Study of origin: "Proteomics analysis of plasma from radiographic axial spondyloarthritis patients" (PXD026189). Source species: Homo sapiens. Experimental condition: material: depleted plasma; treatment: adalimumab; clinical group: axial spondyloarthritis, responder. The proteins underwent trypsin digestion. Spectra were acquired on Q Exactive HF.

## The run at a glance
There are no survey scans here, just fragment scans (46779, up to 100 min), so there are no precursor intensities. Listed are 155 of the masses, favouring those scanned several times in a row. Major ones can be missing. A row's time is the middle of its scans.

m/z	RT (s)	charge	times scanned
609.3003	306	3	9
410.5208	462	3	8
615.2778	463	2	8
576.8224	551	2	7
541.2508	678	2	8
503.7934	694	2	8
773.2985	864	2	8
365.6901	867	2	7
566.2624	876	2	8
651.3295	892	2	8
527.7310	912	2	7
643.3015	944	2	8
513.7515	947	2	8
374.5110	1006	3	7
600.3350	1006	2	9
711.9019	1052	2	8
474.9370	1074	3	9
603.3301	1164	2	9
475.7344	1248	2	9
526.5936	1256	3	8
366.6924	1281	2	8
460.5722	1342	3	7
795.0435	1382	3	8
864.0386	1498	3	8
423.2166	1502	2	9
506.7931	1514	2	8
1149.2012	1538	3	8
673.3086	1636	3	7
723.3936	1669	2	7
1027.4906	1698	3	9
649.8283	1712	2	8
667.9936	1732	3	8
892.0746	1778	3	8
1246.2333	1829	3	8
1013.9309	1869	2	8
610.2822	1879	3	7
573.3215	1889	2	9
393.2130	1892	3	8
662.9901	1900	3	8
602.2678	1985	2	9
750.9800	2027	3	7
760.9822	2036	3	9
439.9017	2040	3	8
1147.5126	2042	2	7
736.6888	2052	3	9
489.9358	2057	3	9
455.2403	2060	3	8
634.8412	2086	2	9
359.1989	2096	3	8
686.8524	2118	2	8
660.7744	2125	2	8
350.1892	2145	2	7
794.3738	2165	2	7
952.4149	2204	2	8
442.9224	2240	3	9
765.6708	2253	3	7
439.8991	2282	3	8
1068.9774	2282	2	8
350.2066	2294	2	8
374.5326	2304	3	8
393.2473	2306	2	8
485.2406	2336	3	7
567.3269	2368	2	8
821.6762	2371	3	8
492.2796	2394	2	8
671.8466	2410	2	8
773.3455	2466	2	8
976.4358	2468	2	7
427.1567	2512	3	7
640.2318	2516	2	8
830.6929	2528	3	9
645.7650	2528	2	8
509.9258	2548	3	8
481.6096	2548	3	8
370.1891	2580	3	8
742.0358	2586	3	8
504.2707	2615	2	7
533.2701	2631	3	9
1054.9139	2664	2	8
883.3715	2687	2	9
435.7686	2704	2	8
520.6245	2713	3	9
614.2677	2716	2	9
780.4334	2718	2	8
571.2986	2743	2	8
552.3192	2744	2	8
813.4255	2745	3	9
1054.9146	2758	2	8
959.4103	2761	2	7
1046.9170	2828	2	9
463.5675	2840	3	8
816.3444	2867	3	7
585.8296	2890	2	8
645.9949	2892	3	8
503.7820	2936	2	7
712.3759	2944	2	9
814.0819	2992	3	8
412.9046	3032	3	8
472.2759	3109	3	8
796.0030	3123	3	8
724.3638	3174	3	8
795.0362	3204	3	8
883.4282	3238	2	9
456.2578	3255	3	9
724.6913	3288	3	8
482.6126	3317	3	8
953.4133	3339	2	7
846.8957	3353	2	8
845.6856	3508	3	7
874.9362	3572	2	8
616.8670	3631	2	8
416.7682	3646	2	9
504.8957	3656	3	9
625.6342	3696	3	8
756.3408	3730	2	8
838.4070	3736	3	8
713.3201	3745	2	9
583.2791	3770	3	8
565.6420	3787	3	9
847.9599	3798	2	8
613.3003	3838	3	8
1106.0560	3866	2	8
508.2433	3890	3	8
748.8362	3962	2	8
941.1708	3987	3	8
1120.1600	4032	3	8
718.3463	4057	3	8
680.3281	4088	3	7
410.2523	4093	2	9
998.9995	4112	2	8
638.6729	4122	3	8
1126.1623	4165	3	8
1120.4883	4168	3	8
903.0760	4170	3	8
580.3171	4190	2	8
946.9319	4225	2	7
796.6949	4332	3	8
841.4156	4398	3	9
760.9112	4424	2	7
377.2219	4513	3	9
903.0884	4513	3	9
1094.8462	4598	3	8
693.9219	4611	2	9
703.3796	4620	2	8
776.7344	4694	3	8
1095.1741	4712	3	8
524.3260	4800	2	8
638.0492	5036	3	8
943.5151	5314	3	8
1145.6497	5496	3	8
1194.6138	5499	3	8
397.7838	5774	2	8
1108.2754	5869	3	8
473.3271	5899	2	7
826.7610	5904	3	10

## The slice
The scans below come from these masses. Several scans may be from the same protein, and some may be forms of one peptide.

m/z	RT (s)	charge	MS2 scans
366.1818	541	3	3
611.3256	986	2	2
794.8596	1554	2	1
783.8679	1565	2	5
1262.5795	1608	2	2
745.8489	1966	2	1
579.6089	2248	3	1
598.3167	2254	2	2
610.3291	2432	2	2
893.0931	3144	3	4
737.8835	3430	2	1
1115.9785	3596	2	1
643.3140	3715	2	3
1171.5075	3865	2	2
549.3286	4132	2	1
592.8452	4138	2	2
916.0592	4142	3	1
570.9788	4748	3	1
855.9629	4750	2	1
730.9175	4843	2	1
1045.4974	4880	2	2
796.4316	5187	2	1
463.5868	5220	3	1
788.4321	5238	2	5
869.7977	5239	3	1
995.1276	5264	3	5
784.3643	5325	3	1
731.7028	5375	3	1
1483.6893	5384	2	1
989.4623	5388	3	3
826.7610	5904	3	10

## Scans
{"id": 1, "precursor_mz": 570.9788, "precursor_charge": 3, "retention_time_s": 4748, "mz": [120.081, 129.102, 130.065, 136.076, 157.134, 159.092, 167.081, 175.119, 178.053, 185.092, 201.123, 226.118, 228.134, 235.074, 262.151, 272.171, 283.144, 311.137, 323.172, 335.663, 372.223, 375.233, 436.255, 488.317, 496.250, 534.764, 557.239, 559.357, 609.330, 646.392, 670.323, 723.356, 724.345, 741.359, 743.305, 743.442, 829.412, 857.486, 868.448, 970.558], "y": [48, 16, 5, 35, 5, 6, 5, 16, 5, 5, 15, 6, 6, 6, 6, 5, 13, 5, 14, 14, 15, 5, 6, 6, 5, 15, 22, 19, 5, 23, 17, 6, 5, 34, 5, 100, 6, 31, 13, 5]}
Peptide: M(+15.99)SPPQLALNPSALLSR
Estimated probability: 99%
Protein: Fetuin-B (FETUB, Q9UGM5)
Peak labels:
m/z 175.12: y1+
m/z 262.15: y2+
m/z 375.23: y3+
m/z 488.32: y4+
m/z 559.36: y5+
m/z 646.39: y6+
m/z 743.44: y7+
m/z 372.22: y7++
m/z 857.49: y8+
m/z 970.56: y9+
m/z 235.07: b2+
m/z 557.24: b5+
m/z 670.32: b6+
m/z 741.36: b7+
m/z 723.36: b7-H2O+
m/z 167.08: internal SP-H2O
m/z 185.09: internal SP
m/z 201.12: internal LS
m/z 226.12: internal PQ
m/z 228.13: internal LN
m/z 323.17: internal PPQ
m/z 436.26: internal PPQL

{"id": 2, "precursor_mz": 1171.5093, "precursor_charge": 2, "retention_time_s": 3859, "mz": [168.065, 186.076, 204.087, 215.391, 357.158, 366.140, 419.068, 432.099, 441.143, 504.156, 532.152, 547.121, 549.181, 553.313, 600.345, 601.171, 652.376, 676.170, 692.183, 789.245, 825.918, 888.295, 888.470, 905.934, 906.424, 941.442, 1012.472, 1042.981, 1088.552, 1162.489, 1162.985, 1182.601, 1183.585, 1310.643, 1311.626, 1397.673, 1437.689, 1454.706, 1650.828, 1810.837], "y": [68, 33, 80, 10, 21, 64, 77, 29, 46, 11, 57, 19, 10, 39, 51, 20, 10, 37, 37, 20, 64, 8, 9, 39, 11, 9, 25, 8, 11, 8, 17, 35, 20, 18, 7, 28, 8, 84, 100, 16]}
Peptide: C(+39.99)DC(+57.02)IC(+57.02)PVGSQGLAC(+57.02)EVSYRK
Estimated probability: 75%
Protein: Complement component C8 beta chain (C8B, P07358), if the peptide is right
Peak labels:
m/z 553.31: y4+
m/z 652.38: y5+
m/z 941.44: y7+
m/z 1012.47: y8+
m/z 1182.60: y10+
m/z 1310.64: y11+
m/z 1397.67: y12+
m/z 1454.71: y13+
m/z 1650.83: y15+
m/z 825.92: y15++
m/z 1810.84: y16+
m/z 905.93: y16++
m/z 419.07: b3+
m/z 532.15: b4+
m/z 692.18: b5+
m/z 789.25: b6+
m/z 888.30: b7+
m/z 1437.69: y13-NH3+
m/z 504.16: a4+
m/z 1162.49: parent-H2O++
m/z 1162.99: parent-NH3++
m/z 357.16: internal C(+57.02)PV
m/z 549.18: internal DC(+57.02)IC(+57.02)

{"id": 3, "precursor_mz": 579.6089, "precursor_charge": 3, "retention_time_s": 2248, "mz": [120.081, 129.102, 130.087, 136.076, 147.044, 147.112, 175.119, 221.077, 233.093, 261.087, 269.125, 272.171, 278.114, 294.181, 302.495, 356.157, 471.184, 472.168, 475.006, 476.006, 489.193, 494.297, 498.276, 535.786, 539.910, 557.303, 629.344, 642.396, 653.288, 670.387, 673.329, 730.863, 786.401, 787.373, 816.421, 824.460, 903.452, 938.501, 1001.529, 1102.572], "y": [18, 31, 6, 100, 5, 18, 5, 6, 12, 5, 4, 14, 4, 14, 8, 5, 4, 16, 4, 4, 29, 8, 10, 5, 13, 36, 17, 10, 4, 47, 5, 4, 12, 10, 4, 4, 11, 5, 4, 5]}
Peptide: YNNENTSKQ(+0.98)YSLFK
Estimated probability: 98%
Protein: Fetuin-B (FETUB, Q9UGM5)
Peak labels:
m/z 147.11: y1+
m/z 294.18: y2+
m/z 494.30: y4+
m/z 786.40: y6+
m/z 1001.53: y8+
m/z 1102.57: y9+
m/z 673.33: y11++
m/z 787.37: y13++
m/z 278.11: b2+
m/z 129.10: y1-H2O+
m/z 130.09: y1-NH3+
m/z 261.09: b2-NH3+
m/z 120.08: Imm-F
m/z 136.08: Imm-Y

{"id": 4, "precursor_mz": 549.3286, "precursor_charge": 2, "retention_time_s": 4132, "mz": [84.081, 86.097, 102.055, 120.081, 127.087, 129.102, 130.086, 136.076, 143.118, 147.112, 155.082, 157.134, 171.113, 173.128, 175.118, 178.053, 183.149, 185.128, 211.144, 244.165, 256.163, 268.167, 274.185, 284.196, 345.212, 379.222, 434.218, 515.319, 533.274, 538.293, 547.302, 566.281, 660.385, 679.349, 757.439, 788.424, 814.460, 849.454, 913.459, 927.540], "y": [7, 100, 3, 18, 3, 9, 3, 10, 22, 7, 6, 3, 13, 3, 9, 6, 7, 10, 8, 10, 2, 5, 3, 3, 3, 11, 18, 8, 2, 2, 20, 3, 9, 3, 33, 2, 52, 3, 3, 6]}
Peptide: GLIGPLIVC(+57.02)R
Estimated probability: 99%
Protein: Ceruloplasmin (CP, P00450)
Peak labels:
m/z 175.12: y1+
m/z 434.22: y3+
m/z 547.30: y4+
m/z 660.39: y5+
m/z 757.44: y6+
m/z 379.22: y6++
m/z 814.46: y7+
m/z 927.54: y8+
m/z 171.11: b2+
m/z 284.20: b3+
m/z 143.12: a2+
m/z 127.09: internal GP-CO
m/z 155.08: internal GP
m/z 183.15: internal PL-CO
m/z 211.14: internal PL
m/z 268.17: internal IGP
m/z 86.10: Imm-L/I

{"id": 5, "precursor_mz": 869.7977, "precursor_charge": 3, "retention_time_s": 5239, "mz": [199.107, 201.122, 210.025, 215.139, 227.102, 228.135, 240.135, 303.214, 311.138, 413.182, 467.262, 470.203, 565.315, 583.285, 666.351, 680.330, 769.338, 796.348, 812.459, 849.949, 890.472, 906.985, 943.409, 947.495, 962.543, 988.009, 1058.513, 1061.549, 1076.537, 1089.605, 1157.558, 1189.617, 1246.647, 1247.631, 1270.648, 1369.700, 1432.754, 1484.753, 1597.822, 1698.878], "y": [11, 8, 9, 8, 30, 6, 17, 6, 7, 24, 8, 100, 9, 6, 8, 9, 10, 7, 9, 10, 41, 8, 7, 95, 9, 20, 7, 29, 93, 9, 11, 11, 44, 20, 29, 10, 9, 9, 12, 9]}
Peptide: GGLGSLFYLTLDVLETDC(+57.02)HVLRK at M+1
Estimated probability: 99%
Protein: Fetuin-B (FETUB, Q9UGM5)
Peak labels:
m/z 303.21: y2+
m/z 812.46: y6+
m/z 1157.56: y9+
m/z 1270.65: y10+
m/z 1369.70: y11+
m/z 1484.75: y12+
m/z 1597.82: y13+
m/z 1698.88: y14+
m/z 849.95: y14++
m/z 988.01: y16++
m/z 1061.55: y17++
m/z 1246.65: y21++
m/z 228.14: b3+
m/z 467.26: b6-H2O+
m/z 890.47: b9-H2O+

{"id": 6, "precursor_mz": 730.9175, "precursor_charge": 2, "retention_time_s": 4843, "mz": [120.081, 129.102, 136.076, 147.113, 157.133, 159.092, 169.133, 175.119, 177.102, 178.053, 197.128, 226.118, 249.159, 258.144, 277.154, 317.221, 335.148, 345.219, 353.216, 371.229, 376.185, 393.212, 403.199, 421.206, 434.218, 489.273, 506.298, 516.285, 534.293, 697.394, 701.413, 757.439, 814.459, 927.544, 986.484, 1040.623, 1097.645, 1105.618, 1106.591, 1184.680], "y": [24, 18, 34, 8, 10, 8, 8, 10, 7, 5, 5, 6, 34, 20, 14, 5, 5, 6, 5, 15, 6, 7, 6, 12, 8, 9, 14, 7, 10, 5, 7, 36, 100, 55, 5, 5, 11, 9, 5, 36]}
Against scan 4, this peptide measures about 363.18 Da heavier. Recurring here: that scan's y1+, y3+, y6+, y7+ and y8+. Shifted by that mass: scan 4's b2+ to 534.29 (b5+ here).
Peptide: LYSGLIGPLIVC(+57.02)R
Estimated probability: 99%
Protein: Ceruloplasmin (CP, P00450)
Peak labels:
m/z 175.12: y1+
m/z 335.15: y2+
m/z 434.22: y3+
m/z 757.44: y6+
m/z 814.46: y7+
m/z 927.54: y8+
m/z 1040.62: y9+
m/z 1097.65: y10+
m/z 1184.68: y11+
m/z 277.15: b2+
m/z 421.21: b4+
m/z 534.29: b5+
m/z 403.20: b4-H2O+
m/z 516.29: b5-H2O+
m/z 249.16: a2+
m/z 393.21: a4+
m/z 506.30: a5+
m/z 258.14: internal SGL
m/z 371.23: internal SGLI
m/z 136.08: Imm-Y

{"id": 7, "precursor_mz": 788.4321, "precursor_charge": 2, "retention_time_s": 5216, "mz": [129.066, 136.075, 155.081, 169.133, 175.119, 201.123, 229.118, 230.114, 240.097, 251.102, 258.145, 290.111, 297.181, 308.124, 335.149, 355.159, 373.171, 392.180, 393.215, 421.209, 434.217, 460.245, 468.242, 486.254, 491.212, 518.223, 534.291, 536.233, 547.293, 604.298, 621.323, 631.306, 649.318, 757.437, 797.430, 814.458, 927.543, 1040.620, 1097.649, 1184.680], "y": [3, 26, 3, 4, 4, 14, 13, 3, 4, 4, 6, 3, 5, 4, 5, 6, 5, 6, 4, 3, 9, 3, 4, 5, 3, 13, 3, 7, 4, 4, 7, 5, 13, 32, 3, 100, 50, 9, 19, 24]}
Compared with scan 6, the neutral mass is about 115.03 Da heavier. Shared peaks include scan 6's y2+, y3+, y6+, y7+, y8+, y9+, y10+ and y11+. Shifted by that mass: scan 6's b2+ to 392.18 (b3+ here), b4+ to 536.23 (b5+ here), b5+ to 649.32 (b6+ here).
Peptide: DLYSGLIGPLIVC(+57.02)R
Estimated probability: 99%
Protein: Ceruloplasmin (CP, P00450)
Peak labels:
m/z 175.12: y1+
m/z 335.15: y2+
m/z 434.22: y3+
m/z 757.44: y6+
m/z 814.46: y7+
m/z 927.54: y8+
m/z 1040.62: y9+
m/z 1097.65: y10+
m/z 1184.68: y11+
m/z 229.12: b2+
m/z 392.18: b3+
m/z 536.23: b5+
m/z 649.32: b6+
m/z 797.43: y7-NH3+
m/z 518.22: b5-H2O+
m/z 631.31: b6-H2O+
m/z 201.12: a2+
m/z 621.32: a6+
m/z 155.08: internal GP
m/z 251.10: internal YS
m/z 258.15: internal SGL
m/z 290.11: internal YSG-H2O
m/z 308.12: internal YSG
m/z 421.21: internal LYSG
m/z 136.08: Imm-Y

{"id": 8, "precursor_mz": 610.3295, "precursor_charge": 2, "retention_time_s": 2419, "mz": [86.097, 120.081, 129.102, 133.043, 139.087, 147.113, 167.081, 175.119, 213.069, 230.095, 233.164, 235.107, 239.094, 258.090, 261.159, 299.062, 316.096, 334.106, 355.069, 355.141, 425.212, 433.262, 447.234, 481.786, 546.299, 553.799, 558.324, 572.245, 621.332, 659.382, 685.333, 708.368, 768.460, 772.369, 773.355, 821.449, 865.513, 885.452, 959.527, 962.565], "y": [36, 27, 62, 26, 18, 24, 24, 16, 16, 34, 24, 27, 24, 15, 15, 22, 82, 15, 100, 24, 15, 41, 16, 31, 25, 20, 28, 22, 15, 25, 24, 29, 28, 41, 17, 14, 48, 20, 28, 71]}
Peptide: C(+57.02)PPPPLPINSK
Estimated probability: 99%
Protein: Coagulation factor XIII B chain (F13B, P05160)
Peak labels:
m/z 147.11: y1+
m/z 558.32: y5+
m/z 768.46: y7+
m/z 865.51: y8+
m/z 433.26: y8++
m/z 962.57: y9+
m/z 481.79: y9++
m/z 258.09: b2+
m/z 355.14: b3+
m/z 129.10: y1-H2O+
m/z 133.04: a1+
m/z 230.10: a2+
m/z 86.10: Imm-L/I
Likely co-fragmented peptide: EGM(+15.99)LSIM(+15.99)SYR [z=2] - y1+ 175.12, b3+ 334.11, y3+ 425.21, y4+ 572.25, y5+ 685.33, y6+ 772.37, y7+ 885.45

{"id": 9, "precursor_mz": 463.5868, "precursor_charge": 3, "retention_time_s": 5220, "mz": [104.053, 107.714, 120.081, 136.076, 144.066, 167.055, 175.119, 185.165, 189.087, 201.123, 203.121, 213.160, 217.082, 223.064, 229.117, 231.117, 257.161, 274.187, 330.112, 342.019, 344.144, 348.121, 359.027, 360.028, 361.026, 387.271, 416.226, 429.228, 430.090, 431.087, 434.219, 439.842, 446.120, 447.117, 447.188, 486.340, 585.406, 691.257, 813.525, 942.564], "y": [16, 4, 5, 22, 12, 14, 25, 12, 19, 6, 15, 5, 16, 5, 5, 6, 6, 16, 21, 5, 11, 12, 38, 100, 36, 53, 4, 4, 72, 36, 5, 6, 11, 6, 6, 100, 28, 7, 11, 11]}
Peptide: DTMVEDLVVLVR
Estimated probability: 99%
Protein: Complement component C8 beta chain (C8B, P07358)
Peak labels:
m/z 175.12: y1+
m/z 274.19: y2+
m/z 387.27: y3+
m/z 486.34: y4+
m/z 585.41: y5+
m/z 813.53: y7+
m/z 942.56: y8+
m/z 217.08: b2+
m/z 348.12: b3+
m/z 447.19: b4+
m/z 691.26: b6+
m/z 257.16: y2-NH3+
m/z 330.11: b3-H2O+
m/z 189.09: a2+
m/z 185.17: internal LV-CO
m/z 201.12: internal VE-CO
m/z 203.12: internal MV-CO
m/z 213.16: internal LV
m/z 229.12: internal VE
m/z 231.12: internal MV
m/z 344.14: internal VED
m/z 104.05: Imm-M

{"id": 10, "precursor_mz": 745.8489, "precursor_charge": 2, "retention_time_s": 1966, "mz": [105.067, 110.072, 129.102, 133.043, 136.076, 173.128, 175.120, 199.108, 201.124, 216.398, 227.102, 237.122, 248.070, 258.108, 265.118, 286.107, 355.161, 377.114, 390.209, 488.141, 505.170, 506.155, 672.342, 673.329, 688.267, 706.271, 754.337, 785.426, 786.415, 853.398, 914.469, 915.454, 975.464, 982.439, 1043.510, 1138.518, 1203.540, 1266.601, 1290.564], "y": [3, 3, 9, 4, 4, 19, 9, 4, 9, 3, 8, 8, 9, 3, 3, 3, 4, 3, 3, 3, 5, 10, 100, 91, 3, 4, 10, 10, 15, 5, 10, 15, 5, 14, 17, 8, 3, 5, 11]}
Peptide: SISC(+57.02)Q(+0.98)EIPGQQSR
Estimated probability: 90%
Protein: Properdin (CFP, P27918)
Peak labels:
m/z 175.12: y1+
m/z 390.21: y3+
m/z 672.34: y6+
m/z 785.43: y7+
m/z 914.47: y8+
m/z 1043.51: y9+
m/z 1203.54: y10+
m/z 1290.56: y11+
m/z 201.12: b2+
m/z 706.27: b6+
m/z 173.13: a2+
m/z 248.07: internal SC(+57.02)
m/z 377.11: internal SC(+57.02)Q(+0.98)
m/z 506.16: internal SC(+57.02)Q(+0.98)E
m/z 133.04: Imm-C(cam)

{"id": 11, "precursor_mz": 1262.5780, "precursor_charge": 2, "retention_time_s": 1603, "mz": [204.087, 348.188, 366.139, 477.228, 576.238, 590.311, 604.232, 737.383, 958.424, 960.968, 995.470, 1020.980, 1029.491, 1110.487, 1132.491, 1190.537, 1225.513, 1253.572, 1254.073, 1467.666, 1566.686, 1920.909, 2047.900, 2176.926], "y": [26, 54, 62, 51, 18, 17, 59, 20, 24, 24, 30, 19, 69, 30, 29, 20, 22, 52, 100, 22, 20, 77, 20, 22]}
Peptide: TYSDHPEKVNKDDEEFIESNK
Estimated probability: 99%
Protein: Ceruloplasmin (CP, P00450)
Peak labels:
m/z 348.19: y3+
m/z 477.23: y4+
m/z 590.31: y5+
m/z 737.38: y6+
m/z 995.47: y8+
m/z 1110.49: y9+
m/z 1225.51: y10+
m/z 1467.67: y12+
m/z 1920.91: y16+
m/z 960.97: y16++
m/z 1029.49: y17++
m/z 604.23: b5+
m/z 958.42: b8+
m/z 2047.90: b17+
m/z 2176.93: b18+
m/z 1132.49: b19++
m/z 1020.98: y17-NH3++
m/z 576.24: a5+
m/z 1253.57: parent-H2O++
m/z 1254.07: parent-NH3++

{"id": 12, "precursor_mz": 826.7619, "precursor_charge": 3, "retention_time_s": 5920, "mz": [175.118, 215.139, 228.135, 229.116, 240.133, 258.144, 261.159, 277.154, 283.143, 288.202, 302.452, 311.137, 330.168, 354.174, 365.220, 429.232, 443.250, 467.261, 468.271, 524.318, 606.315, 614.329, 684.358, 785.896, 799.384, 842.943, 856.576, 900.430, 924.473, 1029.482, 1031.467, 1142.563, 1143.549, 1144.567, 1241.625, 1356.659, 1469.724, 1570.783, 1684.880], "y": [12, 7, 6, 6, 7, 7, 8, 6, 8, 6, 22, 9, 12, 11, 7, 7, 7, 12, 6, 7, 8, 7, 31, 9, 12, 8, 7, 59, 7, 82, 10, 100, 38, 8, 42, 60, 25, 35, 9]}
Peptide: GGLGSLFYLTLDVLETDC(+57.02)HVLR
Estimated probability: 99%
Protein: Fetuin-B (FETUB, Q9UGM5)
Peak labels:
m/z 175.12: y1+
m/z 288.20: y2+
m/z 684.36: y5+
m/z 799.38: y6+
m/z 900.43: y7+
m/z 1029.48: y8+
m/z 1142.56: y9+
m/z 1241.63: y10+
m/z 1356.66: y11+
m/z 1469.72: y12+
m/z 1570.78: y13+
m/z 785.90: y13++
m/z 228.14: b3+
m/z 354.17: b5-H2O+
m/z 467.26: b6-H2O+
m/z 614.33: b7-H2O+
m/z 215.14: internal LT
m/z 229.12: internal LD
m/z 240.13: internal LGS-H2O
m/z 258.14: internal LGS
m/z 261.16: internal LF
m/z 277.15: internal YL
m/z 283.14: internal FY-CO
m/z 311.14: internal FY
m/z 429.23: internal TLDV
m/z 443.25: internal LTLD

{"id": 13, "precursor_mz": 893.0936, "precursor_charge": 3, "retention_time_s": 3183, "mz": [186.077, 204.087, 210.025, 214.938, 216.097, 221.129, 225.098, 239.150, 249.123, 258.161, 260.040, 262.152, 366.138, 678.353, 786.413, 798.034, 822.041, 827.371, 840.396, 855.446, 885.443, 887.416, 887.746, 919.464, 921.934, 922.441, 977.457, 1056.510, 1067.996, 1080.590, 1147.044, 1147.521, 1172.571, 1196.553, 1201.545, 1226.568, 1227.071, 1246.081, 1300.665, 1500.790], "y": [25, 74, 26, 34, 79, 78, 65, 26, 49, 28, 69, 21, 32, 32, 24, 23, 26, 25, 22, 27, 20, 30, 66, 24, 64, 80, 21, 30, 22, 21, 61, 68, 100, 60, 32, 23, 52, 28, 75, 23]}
Peptide: QPRDPPFM(+15.99)ASDQMARVFADVHSR at M+3
Estimated probability: 20%
Other contenders: QPRDPPFMASDQM(+15.99)ARVFADVHSR at M+3 [10%]
Protein: Protocadherin-17 (PCDH17, O14917), if the peptide is right
Peak labels (top candidate):
m/z 262.15: y2+
m/z 1147.04: y20++
m/z 249.12: b4++
m/z 1056.51: b9+
m/z 922.44: b16++

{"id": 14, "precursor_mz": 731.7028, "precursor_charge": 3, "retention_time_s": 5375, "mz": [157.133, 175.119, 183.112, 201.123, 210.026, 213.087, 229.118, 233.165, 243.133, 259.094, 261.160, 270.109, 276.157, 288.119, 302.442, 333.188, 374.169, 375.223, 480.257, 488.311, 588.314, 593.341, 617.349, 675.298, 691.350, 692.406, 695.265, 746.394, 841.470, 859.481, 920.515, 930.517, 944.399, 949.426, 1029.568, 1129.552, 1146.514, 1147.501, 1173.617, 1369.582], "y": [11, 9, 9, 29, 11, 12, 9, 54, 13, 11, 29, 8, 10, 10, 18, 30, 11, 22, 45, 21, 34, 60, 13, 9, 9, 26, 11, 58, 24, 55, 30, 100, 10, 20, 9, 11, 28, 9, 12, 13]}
Peptide: FIIEGMEEAGSVALEELVEK
Estimated probability: 99%
Protein: Beta-Ala-His dipeptidase (CNDP1, Q96KN2)
Peak labels:
m/z 276.16: y2+
m/z 375.22: y3+
m/z 488.31: y4+
m/z 617.35: y5+
m/z 746.39: y6+
m/z 859.48: y7+
m/z 930.52: y8+
m/z 1029.57: y9+
m/z 1173.62: y11+
m/z 261.16: b2+
m/z 691.35: b6+
m/z 949.43: b8+
m/z 841.47: y7-H2O+
m/z 1146.51: b11-H2O+
m/z 233.17: a2+
m/z 201.12: internal VE-CO
m/z 229.12: internal VE
m/z 243.13: internal IE
m/z 259.09: internal EE

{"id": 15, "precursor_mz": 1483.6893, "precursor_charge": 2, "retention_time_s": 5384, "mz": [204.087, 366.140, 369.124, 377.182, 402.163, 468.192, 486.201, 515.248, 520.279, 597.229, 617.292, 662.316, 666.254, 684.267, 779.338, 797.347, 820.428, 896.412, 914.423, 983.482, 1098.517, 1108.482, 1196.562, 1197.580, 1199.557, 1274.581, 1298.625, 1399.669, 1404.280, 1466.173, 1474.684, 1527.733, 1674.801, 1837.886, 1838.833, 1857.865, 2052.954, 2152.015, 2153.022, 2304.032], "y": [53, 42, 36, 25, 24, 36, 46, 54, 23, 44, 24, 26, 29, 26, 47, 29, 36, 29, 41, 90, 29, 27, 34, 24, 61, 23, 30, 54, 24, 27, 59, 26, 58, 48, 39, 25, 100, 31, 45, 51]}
Peptide: EPC(+57.02)VESLVSQYFQTVTDYGKDLMEK
Estimated probability: 99%
Protein: Apolipoprotein A-II (APOA2, P02652)
Peak labels:
m/z 520.28: y4+
m/z 820.43: y7+
m/z 983.48: y8+
m/z 1098.52: y9+
m/z 1199.56: y10+
m/z 1298.63: y11+
m/z 1399.67: y12+
m/z 1527.73: y13+
m/z 1674.80: y14+
m/z 1837.89: y15+
m/z 2052.95: y17+
m/z 2152.02: y18+
m/z 486.20: b4+
m/z 914.42: b8+
m/z 617.29: y5-H2O+
m/z 369.12: b3-H2O+
m/z 468.19: b4-H2O+
m/z 597.23: b5-H2O+
m/z 684.27: b6-H2O+
m/z 797.35: b7-H2O+
m/z 896.41: b8-H2O+
m/z 1274.58: b11-H2O+
m/z 1474.68: parent-H2O++
m/z 377.18: internal FQT
m/z 2153.02: y18+ M+1

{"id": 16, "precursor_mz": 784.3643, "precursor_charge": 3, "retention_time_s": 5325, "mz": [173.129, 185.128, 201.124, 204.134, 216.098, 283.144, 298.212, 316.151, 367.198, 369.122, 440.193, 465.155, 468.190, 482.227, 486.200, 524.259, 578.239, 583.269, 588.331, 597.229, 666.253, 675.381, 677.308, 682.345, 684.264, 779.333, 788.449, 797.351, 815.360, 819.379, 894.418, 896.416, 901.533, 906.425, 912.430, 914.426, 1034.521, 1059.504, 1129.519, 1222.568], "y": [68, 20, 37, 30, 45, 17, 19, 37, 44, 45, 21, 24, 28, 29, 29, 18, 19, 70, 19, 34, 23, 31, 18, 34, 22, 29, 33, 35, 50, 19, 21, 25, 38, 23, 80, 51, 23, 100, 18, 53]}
Relative to scan 15, the neutral mass is about 615.29 Da lighter. Shared peaks include that scan's b4+ and b8+. Shifted by that mass: that scan's y13+ to 912.43 (y8+ here), y14+ to 1059.50 (y9+ here), y15+ to 1222.57 (y10+ here).
Peptide: EPC(+57.02)VESLVSQYFQ(+0.98)TVTDYGK
Estimated probability: 98%
Protein: Apolipoprotein A-II (APOA2, P02652)
Peak labels:
m/z 204.13: y2+
m/z 367.20: y3+
m/z 482.23: y4+
m/z 583.27: y5+
m/z 682.35: y6+
m/z 912.43: y8+
m/z 1059.50: y9+
m/z 1222.57: y10+
m/z 486.20: b4+
m/z 815.36: b7+
m/z 914.43: b8+
m/z 1129.52: b10+
m/z 894.42: y8-H2O+
m/z 369.12: b3-H2O+
m/z 468.19: b4-H2O+
m/z 597.23: b5-H2O+
m/z 684.26: b6-H2O+
m/z 797.35: b7-H2O+
m/z 896.42: b8-H2O+
m/z 173.13: internal SL-CO
m/z 201.12: internal SL
m/z 216.10: internal SQ
m/z 316.15: internal VES

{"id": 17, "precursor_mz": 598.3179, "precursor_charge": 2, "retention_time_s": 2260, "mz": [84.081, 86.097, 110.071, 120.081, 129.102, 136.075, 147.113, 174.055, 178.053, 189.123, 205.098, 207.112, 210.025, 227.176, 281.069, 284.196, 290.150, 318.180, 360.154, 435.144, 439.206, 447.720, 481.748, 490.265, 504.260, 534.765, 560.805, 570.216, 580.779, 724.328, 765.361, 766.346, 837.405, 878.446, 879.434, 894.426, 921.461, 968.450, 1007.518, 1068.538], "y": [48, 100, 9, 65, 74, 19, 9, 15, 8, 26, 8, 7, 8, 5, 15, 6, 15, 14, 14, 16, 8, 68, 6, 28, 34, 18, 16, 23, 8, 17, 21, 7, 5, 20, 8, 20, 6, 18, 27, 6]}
Peptide: KAEEEHLGILG
Estimated probability: 99%
Protein: Ceruloplasmin (CP, P00450)
Peak labels:
m/z 189.12: y2+
m/z 724.33: b6+
m/z 837.41: b7+
m/z 894.43: b8+
m/z 447.72: b8++
m/z 1007.52: b9+
m/z 504.26: b9++
m/z 560.81: b10++
m/z 284.20: y3-H2O+
m/z 439.21: b8-NH3++
m/z 84.08: Imm-K-NH3
m/z 86.10: Imm-L/I
m/z 110.07: Imm-H

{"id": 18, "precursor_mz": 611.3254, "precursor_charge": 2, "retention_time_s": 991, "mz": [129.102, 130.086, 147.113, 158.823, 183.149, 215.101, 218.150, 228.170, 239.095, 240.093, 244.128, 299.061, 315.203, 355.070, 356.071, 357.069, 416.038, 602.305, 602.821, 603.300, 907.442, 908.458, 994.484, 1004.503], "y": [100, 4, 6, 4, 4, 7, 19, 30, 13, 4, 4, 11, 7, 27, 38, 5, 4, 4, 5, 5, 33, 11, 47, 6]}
Peptide: VKSPELQAEAK plus a sodium ion in place of a proton (+21.982 Da), site not determined
Estimated probability: 40%
Protein: Apolipoprotein A-II (APOA2, P02652), if the peptide is right
Peak labels:
m/z 147.11: y1+
m/z 218.15: y2+
m/z 907.44: y8+
m/z 994.48: y9+
m/z 228.17: b2+
m/z 315.20: b3+
m/z 1004.50: b9+
m/z 129.10: y1-H2O+
m/z 130.09: y1-NH3+
m/z 602.82: parent-NH3++

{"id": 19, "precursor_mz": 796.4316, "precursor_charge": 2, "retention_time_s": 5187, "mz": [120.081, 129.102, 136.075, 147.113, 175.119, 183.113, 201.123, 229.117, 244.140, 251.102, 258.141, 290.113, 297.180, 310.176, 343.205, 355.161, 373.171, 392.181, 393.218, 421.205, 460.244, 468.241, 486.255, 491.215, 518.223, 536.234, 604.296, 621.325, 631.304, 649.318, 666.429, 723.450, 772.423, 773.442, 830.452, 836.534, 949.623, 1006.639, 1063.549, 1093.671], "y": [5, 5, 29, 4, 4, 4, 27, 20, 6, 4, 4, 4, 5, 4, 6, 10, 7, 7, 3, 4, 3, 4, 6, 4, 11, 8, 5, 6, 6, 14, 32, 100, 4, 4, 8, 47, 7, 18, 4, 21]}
Compared with scan 7, this peptide measures about 16.00 Da heavier. Shared peaks include that scan's b2+, b3+, b5+, b6+ and y1+. Shifted by that mass: that scan's y7+ to 830.45.
Peptide: DLYSGLIGP(+15.99)LIVC(+57.02)R
Estimated probability: 70%
Protein: Ceruloplasmin (CP, P00450), if the peptide is right
Peak labels:
m/z 175.12: y1+
m/z 830.45: y7+
m/z 229.12: b2+
m/z 392.18: b3+
m/z 536.23: b5+
m/z 649.32: b6+
m/z 518.22: b5-H2O+
m/z 631.30: b6-H2O+
m/z 201.12: a2+
m/z 621.33: a6+
m/z 421.21: internal LYSG
m/z 136.08: Imm-Y

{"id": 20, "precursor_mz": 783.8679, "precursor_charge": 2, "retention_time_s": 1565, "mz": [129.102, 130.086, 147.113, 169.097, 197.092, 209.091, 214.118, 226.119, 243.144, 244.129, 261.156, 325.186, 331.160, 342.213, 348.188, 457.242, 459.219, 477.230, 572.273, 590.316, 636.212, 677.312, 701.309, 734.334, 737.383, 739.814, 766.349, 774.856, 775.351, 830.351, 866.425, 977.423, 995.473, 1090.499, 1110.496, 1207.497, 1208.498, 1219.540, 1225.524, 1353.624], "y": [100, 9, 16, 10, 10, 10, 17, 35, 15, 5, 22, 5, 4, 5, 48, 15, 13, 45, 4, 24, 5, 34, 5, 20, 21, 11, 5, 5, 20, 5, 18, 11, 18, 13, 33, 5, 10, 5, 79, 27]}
Compared with scan 11, this peptide measures about 957.42 Da lighter. The peaks in common include scan 11's y3+, y4+, y5+, y6+, y8+, y9+ and y10+. Moved by the same mass: that scan's b17+ to 1090.50 (b9+ here).
Peptide: VNKDDEEFIESNK
Estimated probability: 99%
Protein: Ceruloplasmin (CP, P00450)
Peak labels:
m/z 147.11: y1+
m/z 261.16: y2+
m/z 348.19: y3+
m/z 477.23: y4+
m/z 590.32: y5+
m/z 737.38: y6+
m/z 866.43: y7+
m/z 995.47: y8+
m/z 1110.50: y9+
m/z 1225.52: y10+
m/z 1353.62: y11+
m/z 677.31: y11++
m/z 734.33: y12++
m/z 214.12: b2+
m/z 342.21: b3+
m/z 457.24: b4+
m/z 572.27: b5+
m/z 701.31: b6+
m/z 830.35: b7+
m/z 977.42: b8+
m/z 1090.50: b9+
m/z 1219.54: b10+
m/z 129.10: y1-H2O+
m/z 130.09: y1-NH3+
m/z 243.14: y2-H2O+
m/z 244.13: y2-NH3+
m/z 331.16: y3-NH3+
m/z 459.22: y4-H2O+
m/z 1208.50: y10-NH3+
m/z 197.09: b2-NH3+
m/z 325.19: b3-NH3+
m/z 774.86: parent-H2O++
m/z 775.35: parent-NH3++

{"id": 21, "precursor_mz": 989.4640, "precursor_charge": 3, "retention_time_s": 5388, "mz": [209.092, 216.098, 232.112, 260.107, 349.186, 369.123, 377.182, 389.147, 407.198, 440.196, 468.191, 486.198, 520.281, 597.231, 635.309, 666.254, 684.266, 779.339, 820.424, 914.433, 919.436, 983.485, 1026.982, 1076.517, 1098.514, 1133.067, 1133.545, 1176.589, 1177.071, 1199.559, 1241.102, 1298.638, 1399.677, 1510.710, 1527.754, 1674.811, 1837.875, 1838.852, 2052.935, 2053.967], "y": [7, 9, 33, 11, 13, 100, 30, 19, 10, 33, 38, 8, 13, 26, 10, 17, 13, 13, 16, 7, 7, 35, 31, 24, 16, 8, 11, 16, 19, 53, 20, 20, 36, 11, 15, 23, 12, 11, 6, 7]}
The same neutral mass as scan 15, in a different charge state and at about the same time. The peaks in common include scan 15's y9+, y10+, y11+, y12+, y13+, y14+, y15+ and y17+.
Peptide: EPC(+57.02)VESLVSQYFQTVTDYGKDLMEK
Estimated probability: 99%
Protein: Apolipoprotein A-II (APOA2, P02652)
Peak labels:
m/z 407.20: y3+
m/z 520.28: y4+
m/z 635.31: y5+
m/z 820.42: y7+
m/z 983.49: y8+
m/z 1098.51: y9+
m/z 1199.56: y10+
m/z 1298.64: y11+
m/z 1399.68: y12+
m/z 1527.75: y13+
m/z 1674.81: y14+
m/z 1837.88: y15+
m/z 919.44: y15++
m/z 2052.94: y17+
m/z 1026.98: y17++
m/z 1076.52: y18++
m/z 1133.07: y19++
m/z 1176.59: y20++
m/z 1241.10: y21++
m/z 486.20: b4+
m/z 914.43: b8+
m/z 1510.71: y13-NH3+
m/z 209.09: b2-H2O+
m/z 369.12: b3-H2O+
m/z 468.19: b4-H2O+
m/z 597.23: b5-H2O+
m/z 684.27: b6-H2O+
m/z 216.10: internal SQ
m/z 232.11: internal C(+57.02)V-CO
m/z 260.11: internal C(+57.02)V
m/z 349.19: internal YGK
m/z 377.18: internal FQT
m/z 389.15: internal C(+57.02)VE

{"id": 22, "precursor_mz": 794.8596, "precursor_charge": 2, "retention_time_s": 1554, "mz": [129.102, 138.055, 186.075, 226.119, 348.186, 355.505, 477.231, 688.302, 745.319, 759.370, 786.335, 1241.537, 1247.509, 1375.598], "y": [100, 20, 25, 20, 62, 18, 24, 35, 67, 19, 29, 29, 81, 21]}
Peptide: VNKDDEEFIESNK + a sodium ion in place of a proton (+21.982 Da) (site open)
Estimated probability: 40%
Protein: Ceruloplasmin (CP, P00450), if the peptide is right
Peak labels:
m/z 348.19: y3+
m/z 477.23: y4+
m/z 1247.51: y10+
m/z 1375.60: y11+
m/z 688.30: y11++
m/z 745.32: y12++
m/z 1241.54: b10+
m/z 129.10: y1-H2O+
m/z 786.34: parent-NH3++

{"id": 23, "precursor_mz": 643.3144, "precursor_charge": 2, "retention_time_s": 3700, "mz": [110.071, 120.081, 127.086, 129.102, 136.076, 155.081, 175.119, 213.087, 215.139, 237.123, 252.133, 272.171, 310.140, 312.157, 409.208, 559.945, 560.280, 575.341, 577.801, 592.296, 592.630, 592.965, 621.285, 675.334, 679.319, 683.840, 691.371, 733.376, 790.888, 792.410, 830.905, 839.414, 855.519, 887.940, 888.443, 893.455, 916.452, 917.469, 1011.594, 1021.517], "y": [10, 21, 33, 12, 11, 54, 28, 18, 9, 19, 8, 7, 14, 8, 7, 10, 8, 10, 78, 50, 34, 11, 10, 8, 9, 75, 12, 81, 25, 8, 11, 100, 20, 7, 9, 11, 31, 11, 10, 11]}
Peptide: TYQTLEMFPR
Estimated probability: 90%
Protein: Ceruloplasmin (CP, P00450)
Peak labels:
m/z 175.12: y1+
m/z 272.17: y2+
m/z 679.32: y5+
m/z 792.41: y6+
m/z 893.46: y7+
m/z 1021.52: y8+
m/z 237.12: a2+
m/z 120.08: Imm-F
m/z 136.08: Imm-Y

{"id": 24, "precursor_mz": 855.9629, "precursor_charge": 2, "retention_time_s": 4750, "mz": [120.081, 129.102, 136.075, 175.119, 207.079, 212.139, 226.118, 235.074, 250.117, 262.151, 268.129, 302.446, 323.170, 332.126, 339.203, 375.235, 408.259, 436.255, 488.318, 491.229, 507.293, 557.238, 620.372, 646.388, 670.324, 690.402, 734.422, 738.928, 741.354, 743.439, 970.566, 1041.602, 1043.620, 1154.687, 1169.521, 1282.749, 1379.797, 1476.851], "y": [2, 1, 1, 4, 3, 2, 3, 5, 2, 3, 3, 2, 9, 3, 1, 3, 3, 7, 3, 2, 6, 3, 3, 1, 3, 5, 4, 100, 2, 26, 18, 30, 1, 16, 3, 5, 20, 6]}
The same neutral mass as scan 1, in a different charge state and at about the same time. The peaks in common include that scan's b7+, y1+, y2+, y3+, y4+, y6+, y7+ and y9+.
Peptide: M(+15.99)SPPQLALNPSALLSR
Estimated probability: 99%
Protein: Fetuin-B (FETUB, Q9UGM5)
Peak labels:
m/z 175.12: y1+
m/z 262.15: y2+
m/z 375.24: y3+
m/z 488.32: y4+
m/z 646.39: y6+
m/z 743.44: y7+
m/z 970.57: y9+
m/z 1041.60: y10+
m/z 1154.69: y11+
m/z 1282.75: y12+
m/z 1379.80: y13+
m/z 690.40: y13++
m/z 1476.85: y14+
m/z 738.93: y14++
m/z 235.07: b2+
m/z 332.13: b3+
m/z 557.24: b5+
m/z 670.32: b6+
m/z 741.35: b7+
m/z 268.13: b3-CH4SO+
m/z 207.08: a2+
m/z 226.12: internal PQ
m/z 323.17: internal PPQ
m/z 339.20: internal PQL
m/z 436.26: internal PPQL
m/z 507.29: internal PPQLA
m/z 620.37: internal PPQLAL

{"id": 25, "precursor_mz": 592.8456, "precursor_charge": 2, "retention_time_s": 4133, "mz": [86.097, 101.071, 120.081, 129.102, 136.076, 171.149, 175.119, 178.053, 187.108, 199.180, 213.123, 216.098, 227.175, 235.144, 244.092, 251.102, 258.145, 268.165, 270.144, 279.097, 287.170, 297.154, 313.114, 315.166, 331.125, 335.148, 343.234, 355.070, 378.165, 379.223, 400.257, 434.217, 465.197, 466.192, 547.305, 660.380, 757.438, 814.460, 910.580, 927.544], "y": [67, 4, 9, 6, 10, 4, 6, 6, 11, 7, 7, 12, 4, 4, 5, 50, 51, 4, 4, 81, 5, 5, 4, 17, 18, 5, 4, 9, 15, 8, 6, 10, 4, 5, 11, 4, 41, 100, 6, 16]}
Relative to scan 4, this peptide measures about 87.03 Da heavier. Shared peaks include that scan's y1+, y3+, y4+, y5+, y6+, y6++, y7+ and y8+. Moved by the same mass: scan 4's b2+ to 258.15 (b3+ here).
Peptide: SGLIGPLIVC(+57.02)R
Estimated probability: 99%
Protein: Ceruloplasmin (CP, P00450)
Peak labels:
m/z 175.12: y1+
m/z 335.15: y2+
m/z 434.22: y3+
m/z 547.31: y4+
m/z 660.38: y5+
m/z 757.44: y6+
m/z 379.22: y6++
m/z 814.46: y7+
m/z 927.54: y8+
m/z 258.15: b3+
m/z 199.18: internal LI-CO
m/z 227.18: internal LI
m/z 268.17: internal IGP
m/z 86.10: Imm-L/I

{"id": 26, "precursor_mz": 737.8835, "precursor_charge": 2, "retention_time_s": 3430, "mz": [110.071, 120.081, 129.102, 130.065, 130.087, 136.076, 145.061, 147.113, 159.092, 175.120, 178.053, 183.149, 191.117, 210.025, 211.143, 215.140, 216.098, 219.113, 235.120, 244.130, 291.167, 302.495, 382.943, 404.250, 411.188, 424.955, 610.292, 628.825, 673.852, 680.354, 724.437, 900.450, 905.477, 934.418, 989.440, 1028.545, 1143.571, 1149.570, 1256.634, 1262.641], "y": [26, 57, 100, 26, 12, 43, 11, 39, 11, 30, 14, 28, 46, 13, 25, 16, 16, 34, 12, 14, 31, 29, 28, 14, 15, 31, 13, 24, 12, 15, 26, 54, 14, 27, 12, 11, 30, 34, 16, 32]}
Peptide: AFLDKGEFYIGSK
Estimated probability: 99%
Protein: Ceruloplasmin (CP, P00450)
Peak labels:
m/z 147.11: y1+
m/z 291.17: y3+
m/z 404.25: y4+
m/z 900.45: y8+
m/z 1028.55: y9+
m/z 1143.57: y10+
m/z 628.83: y11++
m/z 219.11: b2+
m/z 129.10: y1-H2O+
m/z 130.09: y1-NH3+
m/z 191.12: a2+
m/z 120.08: Imm-F
m/z 136.08: Imm-Y

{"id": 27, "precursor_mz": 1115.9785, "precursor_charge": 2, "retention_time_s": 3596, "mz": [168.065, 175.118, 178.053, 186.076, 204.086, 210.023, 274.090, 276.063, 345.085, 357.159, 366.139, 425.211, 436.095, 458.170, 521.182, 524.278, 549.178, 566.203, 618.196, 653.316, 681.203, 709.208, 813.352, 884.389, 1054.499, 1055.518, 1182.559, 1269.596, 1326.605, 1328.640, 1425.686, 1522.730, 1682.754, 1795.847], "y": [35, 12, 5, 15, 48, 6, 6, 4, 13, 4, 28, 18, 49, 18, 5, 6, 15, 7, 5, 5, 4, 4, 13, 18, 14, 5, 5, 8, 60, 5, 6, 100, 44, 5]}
Peptide: C(+57.02)DC(+57.02)IC(+57.02)PVGSQGLAC(+57.02)EVSYR
Estimated probability: 90%
Protein: Complement component C8 beta chain (C8B, P07358)
Peak labels:
m/z 175.12: y1+
m/z 425.21: y3+
m/z 524.28: y4+
m/z 653.32: y5+
m/z 813.35: y6+
m/z 884.39: y7+
m/z 1054.50: y9+
m/z 1182.56: y10+
m/z 1269.60: y11+
m/z 1326.61: y12+
m/z 1425.69: y13+
m/z 1522.73: y14+
m/z 1682.75: y15+
m/z 1795.85: y16+
m/z 276.06: b2+
m/z 436.10: b3+
m/z 549.18: b4+
m/z 709.21: b5+
m/z 521.18: a4+
m/z 357.16: internal C(+57.02)PV

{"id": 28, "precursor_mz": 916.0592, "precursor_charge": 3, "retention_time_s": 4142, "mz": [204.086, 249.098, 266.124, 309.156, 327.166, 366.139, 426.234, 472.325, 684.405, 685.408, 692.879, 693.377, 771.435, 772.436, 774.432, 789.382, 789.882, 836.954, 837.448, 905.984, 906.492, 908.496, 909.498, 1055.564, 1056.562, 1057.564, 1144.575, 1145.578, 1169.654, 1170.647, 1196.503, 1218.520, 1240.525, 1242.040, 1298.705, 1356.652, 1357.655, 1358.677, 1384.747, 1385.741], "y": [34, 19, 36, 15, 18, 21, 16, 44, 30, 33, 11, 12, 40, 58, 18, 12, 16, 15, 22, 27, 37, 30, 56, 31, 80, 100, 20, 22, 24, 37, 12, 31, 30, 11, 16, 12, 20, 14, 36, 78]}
Peptide: unassigned

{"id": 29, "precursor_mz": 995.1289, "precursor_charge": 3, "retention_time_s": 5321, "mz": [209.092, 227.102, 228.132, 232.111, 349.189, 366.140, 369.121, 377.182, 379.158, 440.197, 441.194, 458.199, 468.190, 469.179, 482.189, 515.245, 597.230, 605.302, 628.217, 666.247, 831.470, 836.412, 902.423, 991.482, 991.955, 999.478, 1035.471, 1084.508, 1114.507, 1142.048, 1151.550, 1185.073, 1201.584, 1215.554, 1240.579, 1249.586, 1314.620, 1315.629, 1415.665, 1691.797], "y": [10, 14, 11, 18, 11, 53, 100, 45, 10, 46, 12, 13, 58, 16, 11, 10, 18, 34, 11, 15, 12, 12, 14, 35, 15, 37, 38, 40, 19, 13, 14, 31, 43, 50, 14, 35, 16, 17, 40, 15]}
Relative to scan 21, this peptide measures about 16.99 Da heavier. Shifted by that mass, divided by the ion's charge: that scan's y14+ to 1691.80, y17++ to 1035.47, y20++ to 1185.07, y21++ to 1249.59.
Peptide: EPC(+57.02)VESLVSQYFQ(+0.98)TVTDYGKDLM(+15.99)EK
Estimated probability: 70%
Other contenders: EPC(+57.02)VESLVSQ(+0.98)YFQTVTDYGKDLM(+15.99)EK [25%]
Protein: Apolipoprotein A-II (APOA2, P02652)
Peak labels (top candidate):
m/z 836.41: y7+
m/z 999.48: y8+
m/z 1114.51: y9+
m/z 1215.55: y10+
m/z 1314.62: y11+
m/z 1415.67: y12+
m/z 1691.80: y14+
m/z 991.96: y16++
m/z 1035.47: y17++
m/z 1185.07: y20++
m/z 1249.59: y21++
m/z 227.10: b2+
m/z 1151.55: y10-CH4SO+
m/z 1240.58: y21-H2O++
m/z 209.09: b2-H2O+
m/z 369.12: b3-H2O+
m/z 468.19: b4-H2O+
m/z 597.23: b5-H2O+
m/z 349.19: internal YGK
m/z 379.16: internal SQY
m/z 1315.63: y11+ M+1

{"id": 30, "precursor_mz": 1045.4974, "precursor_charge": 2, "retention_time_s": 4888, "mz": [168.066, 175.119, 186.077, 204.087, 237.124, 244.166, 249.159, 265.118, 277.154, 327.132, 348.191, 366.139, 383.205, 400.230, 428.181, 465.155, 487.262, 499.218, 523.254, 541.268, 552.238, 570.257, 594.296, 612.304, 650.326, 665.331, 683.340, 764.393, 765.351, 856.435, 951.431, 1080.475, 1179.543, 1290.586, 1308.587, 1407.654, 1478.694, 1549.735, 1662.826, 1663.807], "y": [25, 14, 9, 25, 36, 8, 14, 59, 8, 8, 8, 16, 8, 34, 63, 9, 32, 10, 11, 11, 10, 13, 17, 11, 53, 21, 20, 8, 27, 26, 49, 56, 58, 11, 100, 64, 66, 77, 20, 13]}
Peptide: TYYIAAVEVEWDYSPQR
Estimated probability: 99%
Protein: Ceruloplasmin (CP, P00450)
Peak labels:
m/z 175.12: y1+
m/z 400.23: y3+
m/z 487.26: y4+
m/z 650.33: y5+
m/z 765.35: y6+
m/z 951.43: y7+
m/z 1080.48: y8+
m/z 1179.54: y9+
m/z 1308.59: y10+
m/z 1407.65: y11+
m/z 1478.69: y12+
m/z 1549.74: y13+
m/z 1662.83: y14+
m/z 265.12: b2+
m/z 428.18: b3+
m/z 541.27: b4+
m/z 612.30: b5+
m/z 683.34: b6+
m/z 383.21: y3-NH3+
m/z 1290.59: y10-H2O+
m/z 523.25: b4-H2O+
m/z 594.30: b5-H2O+
m/z 665.33: b6-H2O+
m/z 764.39: b7-H2O+
m/z 237.12: a2+
m/z 249.16: internal YI-CO
m/z 277.15: internal YI
m/z 327.13: internal YY
m/z 348.19: internal YIA

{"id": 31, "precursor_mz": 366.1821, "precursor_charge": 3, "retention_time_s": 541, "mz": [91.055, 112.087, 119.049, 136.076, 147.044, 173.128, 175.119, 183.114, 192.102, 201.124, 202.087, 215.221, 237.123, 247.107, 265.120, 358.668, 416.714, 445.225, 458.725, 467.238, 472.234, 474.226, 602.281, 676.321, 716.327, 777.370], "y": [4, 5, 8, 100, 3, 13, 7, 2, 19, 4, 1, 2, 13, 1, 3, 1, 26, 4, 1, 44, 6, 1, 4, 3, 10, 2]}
Peptide: YTVNQC(+57.02)RR
Estimated probability: 90%
Protein: Ceruloplasmin (CP, P00450)
Peak labels:
m/z 175.12: y1+
m/z 416.71: y6++
m/z 467.24: y7++
m/z 265.12: b2+
m/z 474.23: y3-NH3+
m/z 602.28: y4-NH3+
m/z 716.33: y5-NH3+
m/z 358.67: y5-NH3++
m/z 458.73: y7-NH3++
m/z 247.11: b2-H2O+
m/z 237.12: a2+
m/z 173.13: internal TV-CO
m/z 183.11: internal TV-H2O
m/z 201.12: internal TV
m/z 112.09: Imm-R-NH3
m/z 136.08: Imm-Y

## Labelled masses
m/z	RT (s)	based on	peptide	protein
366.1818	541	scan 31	YTVNQC(+57.02)RR	CP
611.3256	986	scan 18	VKSPELQAEAK and a sodium ion in place of a proton (+21.982 Da), position not fixed by the fragments (only a guess)	APOA2, if the peptide is right
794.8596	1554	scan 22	VNKDDEEFIESNK, carrying a sodium ion in place of a proton (+21.982 Da) at an undetermined site (only a guess)	CP, if the peptide is right
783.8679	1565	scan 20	VNKDDEEFIESNK	CP
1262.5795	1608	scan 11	TYSDHPEKVNKDDEEFIESNK	CP
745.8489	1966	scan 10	SISC(+57.02)Q(+0.98)EIPGQQSR	CFP
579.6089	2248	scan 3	YNNENTSKQ(+0.98)YSLFK	FETUB
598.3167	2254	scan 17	KAEEEHLGILG	CP
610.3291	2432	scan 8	C(+57.02)PPPPLPINSK	F13B
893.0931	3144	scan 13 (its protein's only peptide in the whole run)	QPRDPPFM(+15.99)ASDQMARVFADVHSR at M+3 (only a guess)	PCDH17, if the peptide is right (rests on one peptide)
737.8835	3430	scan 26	AFLDKGEFYIGSK	CP
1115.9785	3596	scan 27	C(+57.02)DC(+57.02)IC(+57.02)PVGSQGLAC(+57.02)EVSYR	C8B
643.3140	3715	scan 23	TYQTLEMFPR	CP
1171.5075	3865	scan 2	C(+39.99)DC(+57.02)IC(+57.02)PVGSQGLAC(+57.02)EVSYRK (uncertain)	C8B, if the peptide is right
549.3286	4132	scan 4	GLIGPLIVC(+57.02)R	CP
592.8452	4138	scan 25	SGLIGPLIVC(+57.02)R	CP
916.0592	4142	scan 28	unlabelled	-
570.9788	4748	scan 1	M(+15.99)SPPQLALNPSALLSR	FETUB
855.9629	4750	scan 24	M(+15.99)SPPQLALNPSALLSR	FETUB
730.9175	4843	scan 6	LYSGLIGPLIVC(+57.02)R	CP
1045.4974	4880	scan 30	TYYIAAVEVEWDYSPQR	CP
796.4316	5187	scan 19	DLYSGLIGP(+15.99)LIVC(+57.02)R (uncertain)	CP, if the peptide is right
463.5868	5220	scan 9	DTMVEDLVVLVR	C8B
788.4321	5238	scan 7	DLYSGLIGPLIVC(+57.02)R	CP
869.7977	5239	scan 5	GGLGSLFYLTLDVLETDC(+57.02)HVLRK at M+1	FETUB
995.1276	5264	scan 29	EPC(+57.02)VESLVSQYFQ(+0.98)TVTDYGKDLM(+15.99)EK (site uncertain)	APOA2
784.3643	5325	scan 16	EPC(+57.02)VESLVSQYFQ(+0.98)TVTDYGK	APOA2
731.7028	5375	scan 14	FIIEGMEEAGSVALEELVEK	CNDP1
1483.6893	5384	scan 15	EPC(+57.02)VESLVSQYFQTVTDYGKDLMEK	APOA2
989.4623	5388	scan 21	EPC(+57.02)VESLVSQYFQTVTDYGKDLMEK	APOA2
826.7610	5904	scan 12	GGLGSLFYLTLDVLETDC(+57.02)HVLR	FETUB

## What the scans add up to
- Scans 1, 3, 5, 12 and 24: 4 peptides of Fetuin-B (FETUB, Q9UGM5). These scans cover residues 19-34, 76-98 and 178-191 of its 382 residues.
- Scans 4, 6, 7, 11, 17, 20, 23, 25, 26, 30 and 31: 11 peptides of Ceruloplasmin (CP, P00450). These scans cover residues 713-720, 733-749, 766-778, 799-809, 888-901, 937-957 and 1022-1031 of its 1065 residues. Scans 19 and 22 may belong here too.
- Scans 9 and 27: 2 peptides of Complement component C8 beta chain (C8B, P07358). These scans cover residues 417-428 and 521-539 of its 591 residues. Scan 2 may belong here too.
- Scans 15, 16, 21 and 29: 2 peptides of Apolipoprotein A-II (APOA2, P02652). These scans cover residues 27-51 of its 100 residues. Scan 18 may belong here too.